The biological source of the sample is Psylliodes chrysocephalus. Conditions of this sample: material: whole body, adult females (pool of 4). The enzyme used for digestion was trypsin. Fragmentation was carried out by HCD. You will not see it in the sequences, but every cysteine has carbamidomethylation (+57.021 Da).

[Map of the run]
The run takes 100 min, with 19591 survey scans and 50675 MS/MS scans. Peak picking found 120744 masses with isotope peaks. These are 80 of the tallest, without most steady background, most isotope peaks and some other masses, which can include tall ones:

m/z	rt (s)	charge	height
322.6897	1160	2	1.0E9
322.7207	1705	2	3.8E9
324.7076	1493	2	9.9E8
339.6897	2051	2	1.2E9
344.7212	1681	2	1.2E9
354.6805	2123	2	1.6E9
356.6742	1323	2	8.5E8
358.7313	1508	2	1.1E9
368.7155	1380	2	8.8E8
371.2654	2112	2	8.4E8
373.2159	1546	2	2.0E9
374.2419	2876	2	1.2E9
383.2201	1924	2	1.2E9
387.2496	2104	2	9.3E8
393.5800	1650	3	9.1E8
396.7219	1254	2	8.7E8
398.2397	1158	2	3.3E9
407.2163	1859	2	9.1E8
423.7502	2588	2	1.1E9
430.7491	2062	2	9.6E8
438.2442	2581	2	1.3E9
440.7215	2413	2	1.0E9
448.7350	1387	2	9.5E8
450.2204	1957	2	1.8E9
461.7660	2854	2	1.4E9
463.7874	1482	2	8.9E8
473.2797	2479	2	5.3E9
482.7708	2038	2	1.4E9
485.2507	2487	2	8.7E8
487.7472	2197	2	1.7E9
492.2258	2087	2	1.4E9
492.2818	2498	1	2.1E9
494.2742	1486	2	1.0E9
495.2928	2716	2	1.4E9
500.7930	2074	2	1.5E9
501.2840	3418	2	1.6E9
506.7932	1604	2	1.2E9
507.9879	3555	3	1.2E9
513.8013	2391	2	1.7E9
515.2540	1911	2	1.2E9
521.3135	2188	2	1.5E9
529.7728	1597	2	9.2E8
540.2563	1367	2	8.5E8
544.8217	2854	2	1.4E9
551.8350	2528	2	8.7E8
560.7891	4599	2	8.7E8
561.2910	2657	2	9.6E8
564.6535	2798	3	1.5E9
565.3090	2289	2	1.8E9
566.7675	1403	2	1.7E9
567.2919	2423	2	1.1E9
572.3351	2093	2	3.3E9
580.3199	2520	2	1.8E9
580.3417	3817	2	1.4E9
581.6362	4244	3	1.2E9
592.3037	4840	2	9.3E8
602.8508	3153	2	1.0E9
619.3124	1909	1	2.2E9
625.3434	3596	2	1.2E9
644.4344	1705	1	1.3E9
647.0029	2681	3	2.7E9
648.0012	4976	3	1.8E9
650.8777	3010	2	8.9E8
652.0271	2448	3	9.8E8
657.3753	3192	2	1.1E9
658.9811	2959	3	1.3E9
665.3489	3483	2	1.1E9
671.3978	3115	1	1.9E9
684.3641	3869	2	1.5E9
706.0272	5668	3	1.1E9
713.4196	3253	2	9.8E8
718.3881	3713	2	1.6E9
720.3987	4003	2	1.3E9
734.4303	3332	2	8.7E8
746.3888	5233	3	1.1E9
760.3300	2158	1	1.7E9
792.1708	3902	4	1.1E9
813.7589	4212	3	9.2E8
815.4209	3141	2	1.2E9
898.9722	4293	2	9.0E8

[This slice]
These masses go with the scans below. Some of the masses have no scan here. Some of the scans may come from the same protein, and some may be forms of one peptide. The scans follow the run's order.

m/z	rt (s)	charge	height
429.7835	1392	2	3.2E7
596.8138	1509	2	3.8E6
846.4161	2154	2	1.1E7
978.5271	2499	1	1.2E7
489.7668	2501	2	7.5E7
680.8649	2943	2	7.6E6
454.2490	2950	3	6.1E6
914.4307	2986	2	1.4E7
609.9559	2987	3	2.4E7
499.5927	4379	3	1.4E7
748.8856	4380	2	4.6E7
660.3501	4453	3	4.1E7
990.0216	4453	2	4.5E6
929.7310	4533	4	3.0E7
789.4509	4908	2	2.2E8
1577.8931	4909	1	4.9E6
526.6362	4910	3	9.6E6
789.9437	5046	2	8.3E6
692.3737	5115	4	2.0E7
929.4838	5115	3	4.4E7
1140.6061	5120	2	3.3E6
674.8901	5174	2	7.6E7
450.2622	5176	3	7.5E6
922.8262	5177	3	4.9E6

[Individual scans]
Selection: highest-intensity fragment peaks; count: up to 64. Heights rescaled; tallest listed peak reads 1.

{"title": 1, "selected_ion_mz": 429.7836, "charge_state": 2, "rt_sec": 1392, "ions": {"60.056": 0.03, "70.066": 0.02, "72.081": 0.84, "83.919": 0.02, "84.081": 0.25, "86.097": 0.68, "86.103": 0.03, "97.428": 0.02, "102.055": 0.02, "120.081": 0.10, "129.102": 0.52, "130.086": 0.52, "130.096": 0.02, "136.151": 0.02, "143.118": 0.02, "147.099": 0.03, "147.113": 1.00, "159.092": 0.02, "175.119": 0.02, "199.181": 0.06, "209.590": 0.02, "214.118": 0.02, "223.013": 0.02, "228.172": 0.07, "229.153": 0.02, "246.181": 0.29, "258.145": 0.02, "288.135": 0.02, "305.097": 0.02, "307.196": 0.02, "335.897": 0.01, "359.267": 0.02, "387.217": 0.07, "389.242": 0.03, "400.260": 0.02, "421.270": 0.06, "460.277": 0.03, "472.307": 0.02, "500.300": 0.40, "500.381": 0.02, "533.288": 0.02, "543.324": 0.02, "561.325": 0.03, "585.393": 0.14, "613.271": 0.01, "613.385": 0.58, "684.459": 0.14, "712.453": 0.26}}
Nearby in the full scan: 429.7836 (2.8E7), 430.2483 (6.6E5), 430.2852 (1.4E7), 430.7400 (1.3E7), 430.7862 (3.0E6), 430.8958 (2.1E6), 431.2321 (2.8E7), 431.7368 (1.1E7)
Possible peptides:
1. RVMLLVK (0.75)
From: 6-phosphogluconate dehydrogenase, decarboxylating (PSYICH_LOCUS13550, A0A9P0D8A9), if the peptide is right
Fragment annotation:
147.11: y1
246.18: y2
359.27: y3
387.22: b3
500.30: b4
613.39: b5
307.20: b5^2
712.45: b6
129.10: y1-H2O
130.09: y1-NH3
228.17: y2-H2O
229.15: y2-NH3
472.31: a4
585.39: a5
684.46: a6
421.27: precursor-NH3^2
72.08: immonium V
84.08: immonium K-NH3
86.10: immonium L/I

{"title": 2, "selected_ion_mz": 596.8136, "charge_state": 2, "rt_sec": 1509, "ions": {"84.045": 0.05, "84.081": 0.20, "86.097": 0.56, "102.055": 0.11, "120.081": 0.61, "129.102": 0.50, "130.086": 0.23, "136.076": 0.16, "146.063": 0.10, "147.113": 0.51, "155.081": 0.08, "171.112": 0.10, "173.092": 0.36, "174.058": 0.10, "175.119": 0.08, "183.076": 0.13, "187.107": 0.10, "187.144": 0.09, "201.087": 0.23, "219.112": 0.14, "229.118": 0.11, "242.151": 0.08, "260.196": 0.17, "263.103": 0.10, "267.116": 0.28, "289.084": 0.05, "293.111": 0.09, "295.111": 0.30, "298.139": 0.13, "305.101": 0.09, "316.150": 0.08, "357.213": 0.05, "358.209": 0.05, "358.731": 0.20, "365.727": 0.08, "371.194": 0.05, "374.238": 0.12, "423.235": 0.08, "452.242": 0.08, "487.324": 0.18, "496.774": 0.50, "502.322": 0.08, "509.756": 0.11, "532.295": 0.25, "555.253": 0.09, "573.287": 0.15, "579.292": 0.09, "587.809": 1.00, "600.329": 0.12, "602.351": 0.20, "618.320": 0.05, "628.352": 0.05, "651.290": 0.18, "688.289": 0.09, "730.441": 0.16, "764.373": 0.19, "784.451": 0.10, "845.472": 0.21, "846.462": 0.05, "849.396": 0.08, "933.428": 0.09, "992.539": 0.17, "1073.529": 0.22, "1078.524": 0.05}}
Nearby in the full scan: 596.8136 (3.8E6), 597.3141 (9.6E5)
Possible peptides:
1. EAFDKDINLK (0.99)
From: 6-phosphogluconate dehydrogenase, decarboxylating (PSYICH_LOCUS13550, A0A9P0D8A9)
Fragment annotation:
147.11: y1
260.20: y2
374.24: y3
487.32: y4
602.35: y5
730.44: y6
365.73: y6^2
845.47: y7
423.24: y7^2
992.54: y8
496.77: y8^2
532.30: y9^2
201.09: b2
933.43: b8
129.10: y1-H2O
130.09: y1-NH3
357.21: y3-NH3
183.08: b2-H2O
688.29: b6-H2O
102.06: a1
173.09: a2
587.81: precursor-H2O^2
219.11: internal AF
229.12: internal DI
263.10: internal FD
84.05: immonium E-H2O
84.08: immonium K-NH3
86.10: immonium L/I
120.08: immonium F

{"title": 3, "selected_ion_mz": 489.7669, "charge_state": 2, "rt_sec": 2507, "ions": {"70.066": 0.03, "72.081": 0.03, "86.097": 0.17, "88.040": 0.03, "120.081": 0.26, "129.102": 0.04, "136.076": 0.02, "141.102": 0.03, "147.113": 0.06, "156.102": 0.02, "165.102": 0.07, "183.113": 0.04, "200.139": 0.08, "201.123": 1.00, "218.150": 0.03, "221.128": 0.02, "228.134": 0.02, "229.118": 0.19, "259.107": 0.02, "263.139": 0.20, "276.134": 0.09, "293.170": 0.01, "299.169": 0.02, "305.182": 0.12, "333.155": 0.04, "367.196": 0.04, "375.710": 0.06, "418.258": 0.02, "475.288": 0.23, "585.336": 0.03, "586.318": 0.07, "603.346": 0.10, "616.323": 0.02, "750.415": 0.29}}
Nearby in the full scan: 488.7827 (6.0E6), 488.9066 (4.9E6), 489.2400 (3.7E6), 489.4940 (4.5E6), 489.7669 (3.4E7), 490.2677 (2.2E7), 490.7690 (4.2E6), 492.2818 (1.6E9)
Possible peptides:
1. DIFQGISAK (0.99)
From: 6-phosphogluconate dehydrogenase, decarboxylating (PSYICH_LOCUS13550, A0A9P0D8A9)
Fragment annotation:
147.11: y1
218.15: y2
305.18: y3
475.29: y5
603.35: y6
750.42: y7
375.71: y7^2
229.12: b2
129.10: y1-H2O
200.14: y2-H2O
585.34: y6-H2O
586.32: y6-NH3
293.17: y6-H2O^2
367.20: y7-NH3^2
88.04: a1
201.12: a2
276.13: internal FQ
299.17: internal QGI
333.16: internal FQG
86.10: immonium L/I
120.08: immonium F

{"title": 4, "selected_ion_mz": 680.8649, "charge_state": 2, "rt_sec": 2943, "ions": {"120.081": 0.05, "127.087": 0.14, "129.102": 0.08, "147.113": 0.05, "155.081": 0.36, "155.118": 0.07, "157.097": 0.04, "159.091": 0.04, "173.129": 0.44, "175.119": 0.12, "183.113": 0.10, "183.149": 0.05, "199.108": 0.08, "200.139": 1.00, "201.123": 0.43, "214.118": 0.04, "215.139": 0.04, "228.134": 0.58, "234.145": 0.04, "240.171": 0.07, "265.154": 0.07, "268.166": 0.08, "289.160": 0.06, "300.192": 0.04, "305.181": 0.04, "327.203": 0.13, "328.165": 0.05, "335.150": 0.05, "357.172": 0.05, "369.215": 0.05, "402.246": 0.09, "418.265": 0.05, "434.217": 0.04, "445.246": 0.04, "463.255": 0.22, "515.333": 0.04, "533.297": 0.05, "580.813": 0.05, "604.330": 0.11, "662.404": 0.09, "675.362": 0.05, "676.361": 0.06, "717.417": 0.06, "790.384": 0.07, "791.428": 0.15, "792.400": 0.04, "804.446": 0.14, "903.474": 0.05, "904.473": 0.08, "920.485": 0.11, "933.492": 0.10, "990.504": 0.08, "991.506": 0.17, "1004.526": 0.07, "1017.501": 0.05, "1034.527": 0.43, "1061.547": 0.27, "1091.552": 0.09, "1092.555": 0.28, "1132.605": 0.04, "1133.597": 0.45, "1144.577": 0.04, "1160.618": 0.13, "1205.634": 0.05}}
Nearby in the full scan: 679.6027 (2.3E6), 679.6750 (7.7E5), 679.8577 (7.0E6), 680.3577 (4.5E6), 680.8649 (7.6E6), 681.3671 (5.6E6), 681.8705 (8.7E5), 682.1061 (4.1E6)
Possible peptides:
1. SIVGAESIADLASK (0.90)
From: 6-phosphogluconate dehydrogenase, decarboxylating (PSYICH_LOCUS13550, A0A9P0D8A9)
Fragment annotation:
147.11: y1
234.15: y2
305.18: y3
418.27: y4
533.30: y5
604.33: y6
717.42: y7
804.45: y8
933.49: y9
1004.53: y10
1061.55: y11
1160.62: y12
580.81: y12^2
201.12: b2
300.19: b3
129.10: y1-H2O
183.11: b2-H2O
173.13: a2
228.13: internal VGA

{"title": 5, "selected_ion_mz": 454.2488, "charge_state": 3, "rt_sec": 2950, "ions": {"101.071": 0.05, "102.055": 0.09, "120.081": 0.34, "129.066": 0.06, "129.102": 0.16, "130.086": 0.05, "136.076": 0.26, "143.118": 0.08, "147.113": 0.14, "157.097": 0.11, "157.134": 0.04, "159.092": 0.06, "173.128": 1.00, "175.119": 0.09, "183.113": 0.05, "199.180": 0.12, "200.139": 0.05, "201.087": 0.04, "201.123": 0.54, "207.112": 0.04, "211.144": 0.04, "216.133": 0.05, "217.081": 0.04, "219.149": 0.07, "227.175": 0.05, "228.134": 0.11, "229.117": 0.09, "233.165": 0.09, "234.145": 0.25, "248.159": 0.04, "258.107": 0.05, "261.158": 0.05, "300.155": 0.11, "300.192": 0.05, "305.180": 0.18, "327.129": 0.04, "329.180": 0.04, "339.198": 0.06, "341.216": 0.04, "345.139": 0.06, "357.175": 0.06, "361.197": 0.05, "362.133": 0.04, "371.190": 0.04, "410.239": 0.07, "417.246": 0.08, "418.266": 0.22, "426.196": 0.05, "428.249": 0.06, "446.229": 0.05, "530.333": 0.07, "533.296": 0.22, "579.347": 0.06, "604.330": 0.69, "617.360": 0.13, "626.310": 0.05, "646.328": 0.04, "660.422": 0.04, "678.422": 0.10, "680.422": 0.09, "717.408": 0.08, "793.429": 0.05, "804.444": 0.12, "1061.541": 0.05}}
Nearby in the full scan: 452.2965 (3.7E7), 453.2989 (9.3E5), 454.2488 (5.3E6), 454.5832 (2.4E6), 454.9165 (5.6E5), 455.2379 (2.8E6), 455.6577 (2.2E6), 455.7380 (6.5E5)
The same neutral mass as scan 4, in a different charge state and at about the same time. The peaks in common include that scan's y2, y3, y4, y5, y6, y7, y8 and y11.
Possible peptides:
1. SIVGAESIADLASK (0.99)
From: 6-phosphogluconate dehydrogenase, decarboxylating (PSYICH_LOCUS13550, A0A9P0D8A9)
Fragment annotation:
147.11: y1
234.15: y2
305.18: y3
418.27: y4
533.30: y5
604.33: y6
717.41: y7
804.44: y8
1061.54: y11
201.12: b2
300.19: b3
428.25: b5
129.10: y1-H2O
130.09: y1-NH3
216.13: y2-H2O
183.11: b2-H2O
339.20: b4-H2O
410.24: b5-H2O
626.31: b7-H2O
173.13: a2
101.07: internal GA-CO
129.07: internal GA
157.10: internal VG
201.09: internal AE
217.08: internal ES
228.13: internal VGA
229.12: internal DL
258.11: internal GAE
300.16: internal IAD
341.22: internal IVGA
345.14: internal GAES
357.18: internal VGAE
371.19: internal ADLA
102.06: immonium E

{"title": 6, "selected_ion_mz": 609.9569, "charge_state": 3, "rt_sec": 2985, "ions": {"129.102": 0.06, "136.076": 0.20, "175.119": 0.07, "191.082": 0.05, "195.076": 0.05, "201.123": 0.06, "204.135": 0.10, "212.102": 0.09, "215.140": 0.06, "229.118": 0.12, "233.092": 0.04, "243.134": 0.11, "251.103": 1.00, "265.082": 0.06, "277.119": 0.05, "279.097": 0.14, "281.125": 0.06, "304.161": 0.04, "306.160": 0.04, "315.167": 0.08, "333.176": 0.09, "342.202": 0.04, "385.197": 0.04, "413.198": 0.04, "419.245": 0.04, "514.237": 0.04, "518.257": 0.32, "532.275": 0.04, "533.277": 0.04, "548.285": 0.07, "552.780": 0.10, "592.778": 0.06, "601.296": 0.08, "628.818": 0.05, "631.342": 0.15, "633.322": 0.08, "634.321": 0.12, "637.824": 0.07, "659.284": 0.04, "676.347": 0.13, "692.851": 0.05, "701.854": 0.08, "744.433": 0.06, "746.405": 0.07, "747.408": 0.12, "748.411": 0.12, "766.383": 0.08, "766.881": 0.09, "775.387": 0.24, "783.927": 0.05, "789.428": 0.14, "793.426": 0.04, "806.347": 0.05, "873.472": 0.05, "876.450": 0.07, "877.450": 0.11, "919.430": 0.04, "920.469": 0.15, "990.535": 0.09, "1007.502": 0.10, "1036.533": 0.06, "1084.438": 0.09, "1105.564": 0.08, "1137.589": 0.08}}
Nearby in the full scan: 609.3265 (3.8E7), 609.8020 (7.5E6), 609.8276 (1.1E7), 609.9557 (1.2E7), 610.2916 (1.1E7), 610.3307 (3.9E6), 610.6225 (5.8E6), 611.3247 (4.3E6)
Possible peptides:
1. DYFGAHTYELLGQEGK (0.99)
From: 6-phosphogluconate dehydrogenase, decarboxylating (PSYICH_LOCUS13550, A0A9P0D8A9)
Fragment annotation:
204.14: y2
333.18: y3
518.26: y5
631.34: y6
744.43: y7
873.47: y8
1036.53: y9
1137.59: y10
637.82: y11^2
701.85: y13^2
775.39: y14^2
279.10: b2
1084.44: b9
129.10: y1-H2O
315.17: y3-H2O
628.82: y11-H2O^2
692.85: y13-H2O^2
766.38: y14-H2O^2
766.88: y14-NH3^2
251.10: a2
215.14: internal EL-CO
243.13: internal EL
136.08: immonium Y
Probable second peptide in the scan: LDLELTVEER, charge 2, m/z 608.82; its peaks: y1 175.12, b2 229.12, y2 304.16, b3 342.20, y4 532.28, y5 633.32, y6 746.41

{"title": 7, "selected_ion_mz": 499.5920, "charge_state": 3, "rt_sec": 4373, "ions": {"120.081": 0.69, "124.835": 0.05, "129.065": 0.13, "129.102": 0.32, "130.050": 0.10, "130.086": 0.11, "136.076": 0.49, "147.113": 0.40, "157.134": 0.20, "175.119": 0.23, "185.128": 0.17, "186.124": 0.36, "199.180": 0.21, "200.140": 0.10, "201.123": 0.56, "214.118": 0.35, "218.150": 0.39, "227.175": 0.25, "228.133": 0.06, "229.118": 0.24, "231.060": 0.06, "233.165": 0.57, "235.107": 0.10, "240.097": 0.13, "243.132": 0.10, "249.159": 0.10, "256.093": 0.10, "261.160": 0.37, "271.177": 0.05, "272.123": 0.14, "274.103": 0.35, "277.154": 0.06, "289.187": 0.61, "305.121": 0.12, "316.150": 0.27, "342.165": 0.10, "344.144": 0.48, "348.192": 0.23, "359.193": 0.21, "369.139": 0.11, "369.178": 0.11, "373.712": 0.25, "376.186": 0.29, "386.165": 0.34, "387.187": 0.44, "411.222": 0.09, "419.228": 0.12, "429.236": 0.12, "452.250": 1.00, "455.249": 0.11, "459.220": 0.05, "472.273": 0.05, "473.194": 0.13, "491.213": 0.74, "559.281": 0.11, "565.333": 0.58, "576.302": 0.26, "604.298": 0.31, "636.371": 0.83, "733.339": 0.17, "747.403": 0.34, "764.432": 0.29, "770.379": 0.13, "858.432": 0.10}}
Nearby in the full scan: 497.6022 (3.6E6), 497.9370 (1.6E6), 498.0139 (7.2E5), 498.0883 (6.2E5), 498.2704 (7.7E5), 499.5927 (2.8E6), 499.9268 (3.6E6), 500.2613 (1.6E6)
Possible peptides:
1. FLDDLEQALYAAK (0.99)
From: 6-phosphogluconate dehydrogenase, decarboxylating (PSYICH_LOCUS13550, A0A9P0D8A9)
Fragment annotation:
147.11: y1
218.15: y2
289.19: y3
452.25: y4
565.33: y5
636.37: y6
764.43: y7
261.16: b2
376.19: b3
491.21: b4
604.30: b5
733.34: b6
129.10: y1-H2O
130.09: y1-NH3
200.14: y2-H2O
201.12: y2-NH3
271.18: y3-H2O
747.40: y7-NH3
233.17: a2
348.19: a3
576.30: a5
157.13: internal AL-CO
185.13: internal AL
229.12: internal LD
231.06: internal DD
235.11: internal YA
243.13: internal LE
249.16: internal LY-CO
277.15: internal LY
344.14: internal LDD
419.23: internal ALYA
120.08: immonium F
136.08: immonium Y

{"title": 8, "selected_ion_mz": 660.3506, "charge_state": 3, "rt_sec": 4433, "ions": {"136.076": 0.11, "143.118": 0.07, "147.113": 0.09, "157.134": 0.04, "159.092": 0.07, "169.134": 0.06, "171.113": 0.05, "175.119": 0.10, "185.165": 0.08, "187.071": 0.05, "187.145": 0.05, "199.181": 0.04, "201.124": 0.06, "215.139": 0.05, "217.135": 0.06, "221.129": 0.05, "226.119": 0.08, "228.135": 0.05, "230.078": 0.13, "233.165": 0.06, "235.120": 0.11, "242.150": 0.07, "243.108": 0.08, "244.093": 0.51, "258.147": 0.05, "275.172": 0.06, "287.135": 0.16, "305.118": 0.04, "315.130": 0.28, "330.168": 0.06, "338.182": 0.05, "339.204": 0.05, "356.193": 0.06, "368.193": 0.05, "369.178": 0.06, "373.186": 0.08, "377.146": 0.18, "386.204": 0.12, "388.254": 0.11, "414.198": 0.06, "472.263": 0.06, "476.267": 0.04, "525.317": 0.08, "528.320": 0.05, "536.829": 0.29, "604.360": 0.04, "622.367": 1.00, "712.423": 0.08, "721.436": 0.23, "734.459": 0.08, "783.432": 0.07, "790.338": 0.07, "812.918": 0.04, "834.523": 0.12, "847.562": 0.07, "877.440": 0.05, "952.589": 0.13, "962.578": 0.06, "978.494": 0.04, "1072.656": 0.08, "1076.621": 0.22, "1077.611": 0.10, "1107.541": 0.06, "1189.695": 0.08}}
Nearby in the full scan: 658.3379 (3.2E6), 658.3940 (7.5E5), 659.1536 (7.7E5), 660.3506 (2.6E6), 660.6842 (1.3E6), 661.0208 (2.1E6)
Possible peptides:
1. AGDAVDNFINQLVPHLQK (0.99)
From: 6-phosphogluconate dehydrogenase, decarboxylating (PSYICH_LOCUS13550, A0A9P0D8A9)
Fragment annotation:
147.11: y1
275.17: y2
388.25: y3
525.32: y4
622.37: y5
721.44: y6
834.52: y7
962.58: y8
1076.62: y9
1189.70: y10
783.43: y13^2
244.09: b3
315.13: b4
414.20: b5
790.34: b8
258.15: y2-NH3
287.14: a4
386.20: a5
143.12: internal AV-CO
171.11: internal AV
187.07: internal DA
228.14: internal IN
230.08: internal DN
235.12: internal PH
242.15: internal QL
243.11: internal NQ
356.19: internal INQ
377.15: internal DNF

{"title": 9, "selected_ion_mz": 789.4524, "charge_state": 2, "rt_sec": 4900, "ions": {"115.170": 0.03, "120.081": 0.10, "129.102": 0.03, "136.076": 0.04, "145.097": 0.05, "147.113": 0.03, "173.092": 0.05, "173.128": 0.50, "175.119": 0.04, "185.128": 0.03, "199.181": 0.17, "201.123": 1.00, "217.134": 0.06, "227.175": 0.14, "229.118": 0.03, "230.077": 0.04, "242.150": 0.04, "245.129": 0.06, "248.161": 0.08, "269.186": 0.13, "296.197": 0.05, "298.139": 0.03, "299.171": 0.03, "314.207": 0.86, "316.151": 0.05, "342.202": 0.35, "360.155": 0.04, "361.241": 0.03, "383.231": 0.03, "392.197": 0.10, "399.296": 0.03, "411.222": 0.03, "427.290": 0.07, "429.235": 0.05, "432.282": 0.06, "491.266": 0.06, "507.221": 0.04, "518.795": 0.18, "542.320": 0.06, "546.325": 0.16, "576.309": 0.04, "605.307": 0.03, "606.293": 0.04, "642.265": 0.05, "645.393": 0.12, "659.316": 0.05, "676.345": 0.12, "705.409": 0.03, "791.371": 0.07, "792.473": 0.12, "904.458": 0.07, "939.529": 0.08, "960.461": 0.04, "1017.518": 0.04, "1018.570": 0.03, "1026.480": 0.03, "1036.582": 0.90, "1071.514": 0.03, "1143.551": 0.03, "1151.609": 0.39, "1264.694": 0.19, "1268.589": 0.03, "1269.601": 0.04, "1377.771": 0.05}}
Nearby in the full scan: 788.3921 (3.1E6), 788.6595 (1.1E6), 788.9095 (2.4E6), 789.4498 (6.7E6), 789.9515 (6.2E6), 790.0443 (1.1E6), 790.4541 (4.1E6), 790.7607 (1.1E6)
Possible peptides:
1. SLLLDPFFVNAITK (0.99)
From: 6-phosphogluconate dehydrogenase, decarboxylating (PSYICH_LOCUS13550, A0A9P0D8A9)
Fragment annotation:
147.11: y1
248.16: y2
361.24: y3
432.28: y4
546.33: y5
645.39: y6
939.53: y8
1036.58: y9
518.80: y9^2
1151.61: y10
576.31: y10^2
1264.69: y11
1377.77: y12
201.12: b2
314.21: b3
427.29: b4
542.32: b5
129.10: y1-H2O
1018.57: y9-H2O
296.20: b3-H2O
173.13: a2
399.30: a4
185.13: internal AI
199.18: internal LL-CO
217.13: internal PF-CO
227.18: internal LL
229.12: internal LD
245.13: internal PF
299.17: internal NAI
342.20: internal LLD
360.16: internal DPF
392.20: internal PFF
491.27: internal PFFV
507.22: internal DPFF
605.31: internal PFFVN
676.35: internal PFFVNA
120.08: immonium F

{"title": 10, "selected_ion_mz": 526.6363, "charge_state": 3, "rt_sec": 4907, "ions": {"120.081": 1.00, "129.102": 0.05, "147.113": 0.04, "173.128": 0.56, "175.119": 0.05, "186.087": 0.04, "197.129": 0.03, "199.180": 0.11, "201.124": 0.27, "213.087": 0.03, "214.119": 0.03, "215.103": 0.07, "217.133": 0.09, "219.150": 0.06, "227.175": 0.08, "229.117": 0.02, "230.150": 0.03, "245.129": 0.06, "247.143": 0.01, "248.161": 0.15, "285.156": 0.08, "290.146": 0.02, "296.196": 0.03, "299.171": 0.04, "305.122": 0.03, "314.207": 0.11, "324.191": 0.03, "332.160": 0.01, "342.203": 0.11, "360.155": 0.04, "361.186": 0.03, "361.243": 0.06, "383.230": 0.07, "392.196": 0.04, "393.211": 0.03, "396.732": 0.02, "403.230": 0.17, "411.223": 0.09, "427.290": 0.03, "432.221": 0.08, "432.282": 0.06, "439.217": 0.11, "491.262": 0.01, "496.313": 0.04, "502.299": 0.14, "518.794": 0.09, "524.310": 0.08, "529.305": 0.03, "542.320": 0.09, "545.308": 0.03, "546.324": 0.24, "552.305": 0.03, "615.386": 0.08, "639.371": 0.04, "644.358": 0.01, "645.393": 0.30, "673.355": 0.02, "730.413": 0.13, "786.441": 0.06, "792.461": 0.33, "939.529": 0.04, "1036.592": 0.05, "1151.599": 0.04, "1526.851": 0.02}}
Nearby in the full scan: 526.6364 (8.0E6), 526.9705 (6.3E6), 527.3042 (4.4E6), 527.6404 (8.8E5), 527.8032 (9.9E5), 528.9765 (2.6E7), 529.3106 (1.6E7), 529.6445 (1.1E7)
Same neutral mass as scan 9, in a different charge state and at about the same time. Shared peaks include scan 9's y3, y4, y5, y6, y8, y9, y9^2 and y10.
Possible peptides:
1. SLLLDPFFVNAITK (0.99)
From: 6-phosphogluconate dehydrogenase, decarboxylating (PSYICH_LOCUS13550, A0A9P0D8A9)
Fragment annotation:
147.11: y1
248.16: y2
361.24: y3
432.28: y4
546.32: y5
645.39: y6
792.46: y7
396.73: y7^2
939.53: y8
1036.59: y9
518.79: y9^2
1151.60: y10
201.12: b2
314.21: b3
427.29: b4
542.32: b5
639.37: b6
786.44: b7
129.10: y1-H2O
230.15: y2-H2O
296.20: b3-H2O
524.31: b5-H2O
173.13: a2
186.09: internal NA
199.18: internal LL-CO
213.09: internal DP
214.12: internal VN
217.13: internal PF-CO
219.15: internal FV-CO
227.18: internal LL
229.12: internal LD
245.13: internal PF
247.14: internal FV
285.16: internal VNA
299.17: internal NAI
342.20: internal LLD
360.16: internal DPF
361.19: internal FVN
392.20: internal PFF
432.22: internal FVNA
491.26: internal PFFV
120.08: immonium F

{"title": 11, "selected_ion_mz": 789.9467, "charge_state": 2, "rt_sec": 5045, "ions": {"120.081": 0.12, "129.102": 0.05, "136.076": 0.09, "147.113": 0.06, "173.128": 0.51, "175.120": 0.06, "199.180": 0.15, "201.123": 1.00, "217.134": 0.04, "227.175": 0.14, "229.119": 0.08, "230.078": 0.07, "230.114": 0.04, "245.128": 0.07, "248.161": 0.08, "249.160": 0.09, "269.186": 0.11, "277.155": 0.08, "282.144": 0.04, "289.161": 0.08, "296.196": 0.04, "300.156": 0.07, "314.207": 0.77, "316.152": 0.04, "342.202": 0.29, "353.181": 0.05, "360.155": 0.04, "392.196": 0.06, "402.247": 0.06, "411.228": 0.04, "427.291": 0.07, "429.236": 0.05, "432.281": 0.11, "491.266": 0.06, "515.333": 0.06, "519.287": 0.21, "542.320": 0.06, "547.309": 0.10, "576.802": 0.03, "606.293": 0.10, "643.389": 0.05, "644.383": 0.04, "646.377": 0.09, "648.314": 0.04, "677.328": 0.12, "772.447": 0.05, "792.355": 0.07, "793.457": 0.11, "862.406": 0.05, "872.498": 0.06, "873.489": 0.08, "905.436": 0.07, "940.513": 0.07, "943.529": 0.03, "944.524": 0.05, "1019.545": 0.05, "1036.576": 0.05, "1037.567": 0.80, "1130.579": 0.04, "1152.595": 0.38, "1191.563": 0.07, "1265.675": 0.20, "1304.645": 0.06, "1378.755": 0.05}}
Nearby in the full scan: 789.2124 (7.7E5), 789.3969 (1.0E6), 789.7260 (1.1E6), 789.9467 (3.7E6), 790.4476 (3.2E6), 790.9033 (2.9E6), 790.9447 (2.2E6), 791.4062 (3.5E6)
Compared with scan 9, this peptide measures about 0.99 Da heavier. The peaks in common include that scan's b2, b3, b4, b5, y1, y2 and y4. Moved by the same mass, divided by the ion's charge: that scan's y5 to 547.31, y6 to 646.38, y8 to 940.51, y9 to 1037.57, y9^2 to 519.29.
Possible peptides:
1. SLLLDPFFVN(+0.98)AITK (0.99)
From: 6-phosphogluconate dehydrogenase, decarboxylating (PSYICH_LOCUS13550, A0A9P0D8A9)
Fragment annotation:
147.11: y1
248.16: y2
432.28: y4
547.31: y5
646.38: y6
940.51: y8
1037.57: y9
519.29: y9^2
1152.60: y10
576.80: y10^2
1265.68: y11
1378.76: y12
201.12: b2
314.21: b3
427.29: b4
542.32: b5
129.10: y1-H2O
296.20: b3-H2O
1130.58: b10-NH3
173.13: a2
199.18: internal LL-CO
217.13: internal PF-CO
227.18: internal LL
229.12: internal LD
245.13: internal PF
300.16: internal N(+0.98)AI
342.20: internal LLD
360.16: internal DPF
392.20: internal PFF
491.27: internal PFFV
606.29: internal PFFVN(+0.98)
677.33: internal PFFVN(+0.98)A
120.08: immonium F

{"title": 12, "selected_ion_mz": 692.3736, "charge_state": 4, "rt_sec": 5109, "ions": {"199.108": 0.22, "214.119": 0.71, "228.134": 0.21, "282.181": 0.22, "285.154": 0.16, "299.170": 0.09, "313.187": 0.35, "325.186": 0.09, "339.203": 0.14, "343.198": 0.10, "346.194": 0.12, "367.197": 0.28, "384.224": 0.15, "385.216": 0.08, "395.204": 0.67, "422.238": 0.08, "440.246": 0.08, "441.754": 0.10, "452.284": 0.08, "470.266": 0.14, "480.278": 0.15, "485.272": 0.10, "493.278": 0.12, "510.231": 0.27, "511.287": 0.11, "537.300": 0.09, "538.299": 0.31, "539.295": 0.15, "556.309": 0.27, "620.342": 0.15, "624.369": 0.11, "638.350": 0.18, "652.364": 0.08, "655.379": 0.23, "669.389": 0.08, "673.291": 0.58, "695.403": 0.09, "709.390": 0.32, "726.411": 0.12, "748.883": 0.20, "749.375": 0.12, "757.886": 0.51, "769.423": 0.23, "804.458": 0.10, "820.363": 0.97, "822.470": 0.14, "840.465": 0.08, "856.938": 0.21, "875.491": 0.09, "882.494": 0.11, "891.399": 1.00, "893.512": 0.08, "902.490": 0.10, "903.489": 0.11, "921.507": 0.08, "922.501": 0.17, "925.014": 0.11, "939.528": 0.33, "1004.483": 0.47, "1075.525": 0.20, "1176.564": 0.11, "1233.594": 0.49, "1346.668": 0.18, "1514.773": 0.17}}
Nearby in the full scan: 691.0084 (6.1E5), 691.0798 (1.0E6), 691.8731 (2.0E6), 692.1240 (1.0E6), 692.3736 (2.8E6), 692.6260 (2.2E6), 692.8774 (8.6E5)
Possible peptides:
1. NVVATAVNLGIPTPALGTALAFYDGYR selected as M+2 (0.99)
From: 6-phosphogluconate dehydrogenase, decarboxylating (PSYICH_LOCUS13550, A0A9P0D8A9)
Fragment annotation:
395.20: y3
510.23: y4
673.29: y5
820.36: y6
891.40: y7
1004.48: y8
1075.53: y9
1176.56: y10
1233.59: y11
1346.67: y12
1514.77: y14
757.89: y14^2
856.94: y16^2
214.12: b2
313.19: b3
384.22: b4
485.27: b5
556.31: b6
655.38: b7
769.42: b8
882.49: b9
939.53: b10
748.88: y14-H2O^2
749.38: y14-NH3^2
367.20: b4-NH3
538.30: b6-H2O
638.35: b7-NH3
921.51: b10-H2O
922.50: b10-NH3
199.11: internal PT
228.13: internal NL
282.18: internal PAL
285.15: internal AVN
339.20: internal PALG
343.20: internal VATA
480.28: internal PTPAL
511.29: internal PALGTA
537.30: internal PTPALG

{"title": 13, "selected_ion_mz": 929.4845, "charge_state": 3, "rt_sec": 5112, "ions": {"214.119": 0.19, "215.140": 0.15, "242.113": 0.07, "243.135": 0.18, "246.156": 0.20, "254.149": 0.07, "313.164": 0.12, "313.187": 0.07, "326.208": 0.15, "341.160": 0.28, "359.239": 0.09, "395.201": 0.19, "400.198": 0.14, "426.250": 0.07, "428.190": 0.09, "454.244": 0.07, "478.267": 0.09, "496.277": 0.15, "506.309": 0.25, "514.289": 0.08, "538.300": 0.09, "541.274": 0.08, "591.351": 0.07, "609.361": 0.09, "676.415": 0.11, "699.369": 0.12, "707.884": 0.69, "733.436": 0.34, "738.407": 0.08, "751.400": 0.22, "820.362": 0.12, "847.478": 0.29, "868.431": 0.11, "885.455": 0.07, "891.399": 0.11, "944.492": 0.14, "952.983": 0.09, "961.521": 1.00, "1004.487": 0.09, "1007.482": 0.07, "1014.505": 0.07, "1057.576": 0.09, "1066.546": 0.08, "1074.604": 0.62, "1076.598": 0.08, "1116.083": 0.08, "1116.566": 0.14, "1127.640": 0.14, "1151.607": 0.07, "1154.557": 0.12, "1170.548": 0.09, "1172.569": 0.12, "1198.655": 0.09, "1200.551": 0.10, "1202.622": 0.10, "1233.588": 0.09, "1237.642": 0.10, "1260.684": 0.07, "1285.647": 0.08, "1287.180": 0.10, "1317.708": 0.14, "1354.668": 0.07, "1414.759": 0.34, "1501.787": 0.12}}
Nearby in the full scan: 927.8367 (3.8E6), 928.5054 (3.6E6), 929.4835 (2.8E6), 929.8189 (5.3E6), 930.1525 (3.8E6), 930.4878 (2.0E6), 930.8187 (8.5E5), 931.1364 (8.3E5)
Possible peptides: not identified

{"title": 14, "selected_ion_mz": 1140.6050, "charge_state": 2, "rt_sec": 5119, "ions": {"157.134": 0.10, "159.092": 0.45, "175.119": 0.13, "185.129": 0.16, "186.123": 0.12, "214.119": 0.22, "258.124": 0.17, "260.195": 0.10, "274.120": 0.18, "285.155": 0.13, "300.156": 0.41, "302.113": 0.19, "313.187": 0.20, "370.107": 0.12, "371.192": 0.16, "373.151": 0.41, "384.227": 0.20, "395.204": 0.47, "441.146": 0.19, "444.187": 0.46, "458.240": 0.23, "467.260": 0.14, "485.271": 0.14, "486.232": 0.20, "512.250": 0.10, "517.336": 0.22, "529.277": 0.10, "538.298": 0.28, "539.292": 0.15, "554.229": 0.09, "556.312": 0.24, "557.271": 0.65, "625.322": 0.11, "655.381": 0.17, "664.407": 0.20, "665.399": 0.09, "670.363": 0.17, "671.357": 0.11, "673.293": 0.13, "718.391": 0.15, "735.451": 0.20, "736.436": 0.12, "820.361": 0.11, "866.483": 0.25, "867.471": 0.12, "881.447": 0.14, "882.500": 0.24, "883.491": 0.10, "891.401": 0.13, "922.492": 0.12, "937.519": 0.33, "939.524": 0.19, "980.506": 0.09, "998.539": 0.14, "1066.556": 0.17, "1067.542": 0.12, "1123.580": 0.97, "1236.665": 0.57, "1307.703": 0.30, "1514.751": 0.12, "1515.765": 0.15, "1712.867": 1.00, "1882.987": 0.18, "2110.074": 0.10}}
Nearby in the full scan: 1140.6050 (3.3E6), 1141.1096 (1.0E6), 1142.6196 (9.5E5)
Possible peptides:
1. AVNLGIPTPALGTALAFYDGYR (0.99)
From: 6-phosphogluconate dehydrogenase, decarboxylating (PSYICH_LOCUS13550, A0A9P0D8A9)
Fragment annotation:
175.12: y1
395.20: y3
673.29: y5
820.36: y6
891.40: y7
1514.75: y14
1712.87: y16
1882.99: y18
998.54: y19^2
2110.07: y20
285.16: b3
665.40: b7
1515.77: y14 iso1

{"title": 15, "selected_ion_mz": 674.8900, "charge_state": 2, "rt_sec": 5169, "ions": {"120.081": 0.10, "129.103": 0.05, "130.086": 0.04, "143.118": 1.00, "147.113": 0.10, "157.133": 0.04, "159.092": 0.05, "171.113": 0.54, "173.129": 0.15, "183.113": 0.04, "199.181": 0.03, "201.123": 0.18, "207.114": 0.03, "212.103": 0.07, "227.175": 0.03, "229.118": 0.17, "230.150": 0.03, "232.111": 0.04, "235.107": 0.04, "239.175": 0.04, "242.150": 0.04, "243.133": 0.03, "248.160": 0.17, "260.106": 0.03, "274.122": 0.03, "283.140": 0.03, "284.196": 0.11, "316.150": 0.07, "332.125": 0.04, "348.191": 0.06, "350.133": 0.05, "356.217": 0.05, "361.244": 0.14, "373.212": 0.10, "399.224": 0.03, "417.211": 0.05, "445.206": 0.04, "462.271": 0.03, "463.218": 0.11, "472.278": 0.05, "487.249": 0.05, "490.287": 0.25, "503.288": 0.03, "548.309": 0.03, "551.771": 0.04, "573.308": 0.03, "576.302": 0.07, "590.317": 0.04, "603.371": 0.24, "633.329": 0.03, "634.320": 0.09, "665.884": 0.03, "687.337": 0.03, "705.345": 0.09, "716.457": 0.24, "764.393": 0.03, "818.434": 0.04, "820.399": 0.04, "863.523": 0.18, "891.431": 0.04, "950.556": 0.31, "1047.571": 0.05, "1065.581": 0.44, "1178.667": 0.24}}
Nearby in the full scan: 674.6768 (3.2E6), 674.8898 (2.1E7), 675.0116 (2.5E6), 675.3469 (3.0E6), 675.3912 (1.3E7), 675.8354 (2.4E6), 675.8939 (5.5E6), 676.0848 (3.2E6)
Possible peptides:
1. GILDSFLIEITK (0.99)
From: 6-phosphogluconate dehydrogenase, decarboxylating (PSYICH_LOCUS13550, A0A9P0D8A9)
Fragment annotation:
147.11: y1
248.16: y2
361.24: y3
490.29: y4
603.37: y5
716.46: y6
863.52: y7
950.56: y8
1065.58: y9
1178.67: y10
171.11: b2
284.20: b3
399.22: b4
633.33: b6
129.10: y1-H2O
130.09: y1-NH3
230.15: y2-H2O
472.28: y4-H2O
1047.57: y9-H2O
143.12: a2
665.88: precursor-H2O^2
199.18: internal IL-CO
201.12: internal LD-CO
207.11: internal SF-CO
227.18: internal IL
229.12: internal LD
235.11: internal SF
243.13: internal IE
316.15: internal LDS
332.13: internal DSF-H2O
348.19: internal SFL
350.13: internal DSF
356.22: internal LIE
463.22: internal LDSF
503.29: internal FLIE
120.08: immonium F

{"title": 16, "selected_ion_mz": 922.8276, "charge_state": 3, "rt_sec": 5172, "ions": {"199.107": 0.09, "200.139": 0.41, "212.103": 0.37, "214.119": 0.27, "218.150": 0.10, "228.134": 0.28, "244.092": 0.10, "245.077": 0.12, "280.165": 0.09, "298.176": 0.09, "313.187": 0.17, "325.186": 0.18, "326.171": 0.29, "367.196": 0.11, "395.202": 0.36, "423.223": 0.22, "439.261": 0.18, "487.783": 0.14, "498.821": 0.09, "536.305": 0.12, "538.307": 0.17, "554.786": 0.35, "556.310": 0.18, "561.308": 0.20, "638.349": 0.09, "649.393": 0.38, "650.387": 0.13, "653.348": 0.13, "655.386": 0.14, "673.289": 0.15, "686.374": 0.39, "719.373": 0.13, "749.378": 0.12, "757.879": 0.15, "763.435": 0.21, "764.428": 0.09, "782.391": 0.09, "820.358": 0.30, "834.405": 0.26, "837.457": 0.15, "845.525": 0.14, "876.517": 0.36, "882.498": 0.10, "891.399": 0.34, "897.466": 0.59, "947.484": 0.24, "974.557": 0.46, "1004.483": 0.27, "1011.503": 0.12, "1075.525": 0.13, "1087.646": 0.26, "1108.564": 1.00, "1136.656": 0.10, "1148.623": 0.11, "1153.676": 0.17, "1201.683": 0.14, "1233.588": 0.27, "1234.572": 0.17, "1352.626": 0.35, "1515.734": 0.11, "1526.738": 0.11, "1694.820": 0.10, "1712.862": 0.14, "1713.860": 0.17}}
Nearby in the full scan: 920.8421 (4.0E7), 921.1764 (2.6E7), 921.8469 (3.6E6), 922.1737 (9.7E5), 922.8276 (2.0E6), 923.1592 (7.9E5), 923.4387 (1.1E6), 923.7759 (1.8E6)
Possible peptides:
1. NVVATAVNLGIPTPALGTALAFYDGYR selected as M+2 (0.98)
From: 6-phosphogluconate dehydrogenase, decarboxylating (PSYICH_LOCUS13550, A0A9P0D8A9)
Fragment annotation:
395.20: y3
673.29: y5
820.36: y6
891.40: y7
1004.48: y8
1075.53: y9
1233.59: y11
757.88: y14^2
1712.86: y16
214.12: b2
313.19: b3
556.31: b6
655.39: b7
882.50: b9
749.38: y14-NH3^2
1694.82: y16-H2O
367.20: b4-NH3
538.31: b6-H2O
638.35: b7-NH3
1713.86: y16 iso1

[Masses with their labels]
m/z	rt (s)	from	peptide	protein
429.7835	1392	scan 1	RVMLLVK (uncertain)	6-phosphogluconate dehydrogenase, decarboxylating (A0A9P0D8A9), if the peptide is right
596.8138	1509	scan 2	EAFDKDINLK	6-phosphogluconate dehydrogenase, decarboxylating (A0A9P0D8A9)
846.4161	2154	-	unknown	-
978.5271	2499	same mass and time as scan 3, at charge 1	DIFQGISAK	6-phosphogluconate dehydrogenase, decarboxylating (A0A9P0D8A9)
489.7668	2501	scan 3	DIFQGISAK	6-phosphogluconate dehydrogenase, decarboxylating (A0A9P0D8A9)
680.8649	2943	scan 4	SIVGAESIADLASK	6-phosphogluconate dehydrogenase, decarboxylating (A0A9P0D8A9)
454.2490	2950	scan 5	SIVGAESIADLASK	6-phosphogluconate dehydrogenase, decarboxylating (A0A9P0D8A9)
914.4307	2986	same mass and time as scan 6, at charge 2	DYFGAHTYELLGQEGK	6-phosphogluconate dehydrogenase, decarboxylating (A0A9P0D8A9)
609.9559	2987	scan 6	DYFGAHTYELLGQEGK	6-phosphogluconate dehydrogenase, decarboxylating (A0A9P0D8A9)
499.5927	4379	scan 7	FLDDLEQALYAAK	6-phosphogluconate dehydrogenase, decarboxylating (A0A9P0D8A9)
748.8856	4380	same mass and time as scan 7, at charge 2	FLDDLEQALYAAK	6-phosphogluconate dehydrogenase, decarboxylating (A0A9P0D8A9)
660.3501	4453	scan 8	AGDAVDNFINQLVPHLQK	6-phosphogluconate dehydrogenase, decarboxylating (A0A9P0D8A9)
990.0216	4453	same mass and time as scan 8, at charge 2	AGDAVDNFINQLVPHLQK	6-phosphogluconate dehydrogenase, decarboxylating (A0A9P0D8A9)
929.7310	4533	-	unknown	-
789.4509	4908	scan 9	SLLLDPFFVNAITK	6-phosphogluconate dehydrogenase, decarboxylating (A0A9P0D8A9)
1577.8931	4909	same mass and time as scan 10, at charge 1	SLLLDPFFVNAITK	6-phosphogluconate dehydrogenase, decarboxylating (A0A9P0D8A9)
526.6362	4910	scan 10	SLLLDPFFVNAITK	6-phosphogluconate dehydrogenase, decarboxylating (A0A9P0D8A9)
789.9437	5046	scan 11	SLLLDPFFVN(+0.98)AITK	6-phosphogluconate dehydrogenase, decarboxylating (A0A9P0D8A9)
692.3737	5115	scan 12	NVVATAVNLGIPTPALGTALAFYDGYR selected as M+2	6-phosphogluconate dehydrogenase, decarboxylating (A0A9P0D8A9)
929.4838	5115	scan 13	unknown	-
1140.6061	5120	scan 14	AVNLGIPTPALGTALAFYDGYR	6-phosphogluconate dehydrogenase, decarboxylating (A0A9P0D8A9)
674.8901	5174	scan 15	GILDSFLIEITK	6-phosphogluconate dehydrogenase, decarboxylating (A0A9P0D8A9)
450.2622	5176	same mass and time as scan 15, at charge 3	GILDSFLIEITK	6-phosphogluconate dehydrogenase, decarboxylating (A0A9P0D8A9)
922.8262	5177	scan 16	NVVATAVNLGIPTPALGTALAFYDGYR selected as M+2	6-phosphogluconate dehydrogenase, decarboxylating (A0A9P0D8A9)

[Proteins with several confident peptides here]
- Scans 2, 3, 4, 5, 6, 7, 8, 9, 10, 11, 12, 14, 15 and 16: 10 peptides of 6-phosphogluconate dehydrogenase, decarboxylating (PSYICH_LOCUS13550, A0A9P0D8A9). These scans cover residues 52-65, 78-95, 156-164, 225-236, 317-329, 376-399, 406-432 and 446-461 of its 481 residues. Scan 1 may belong here too.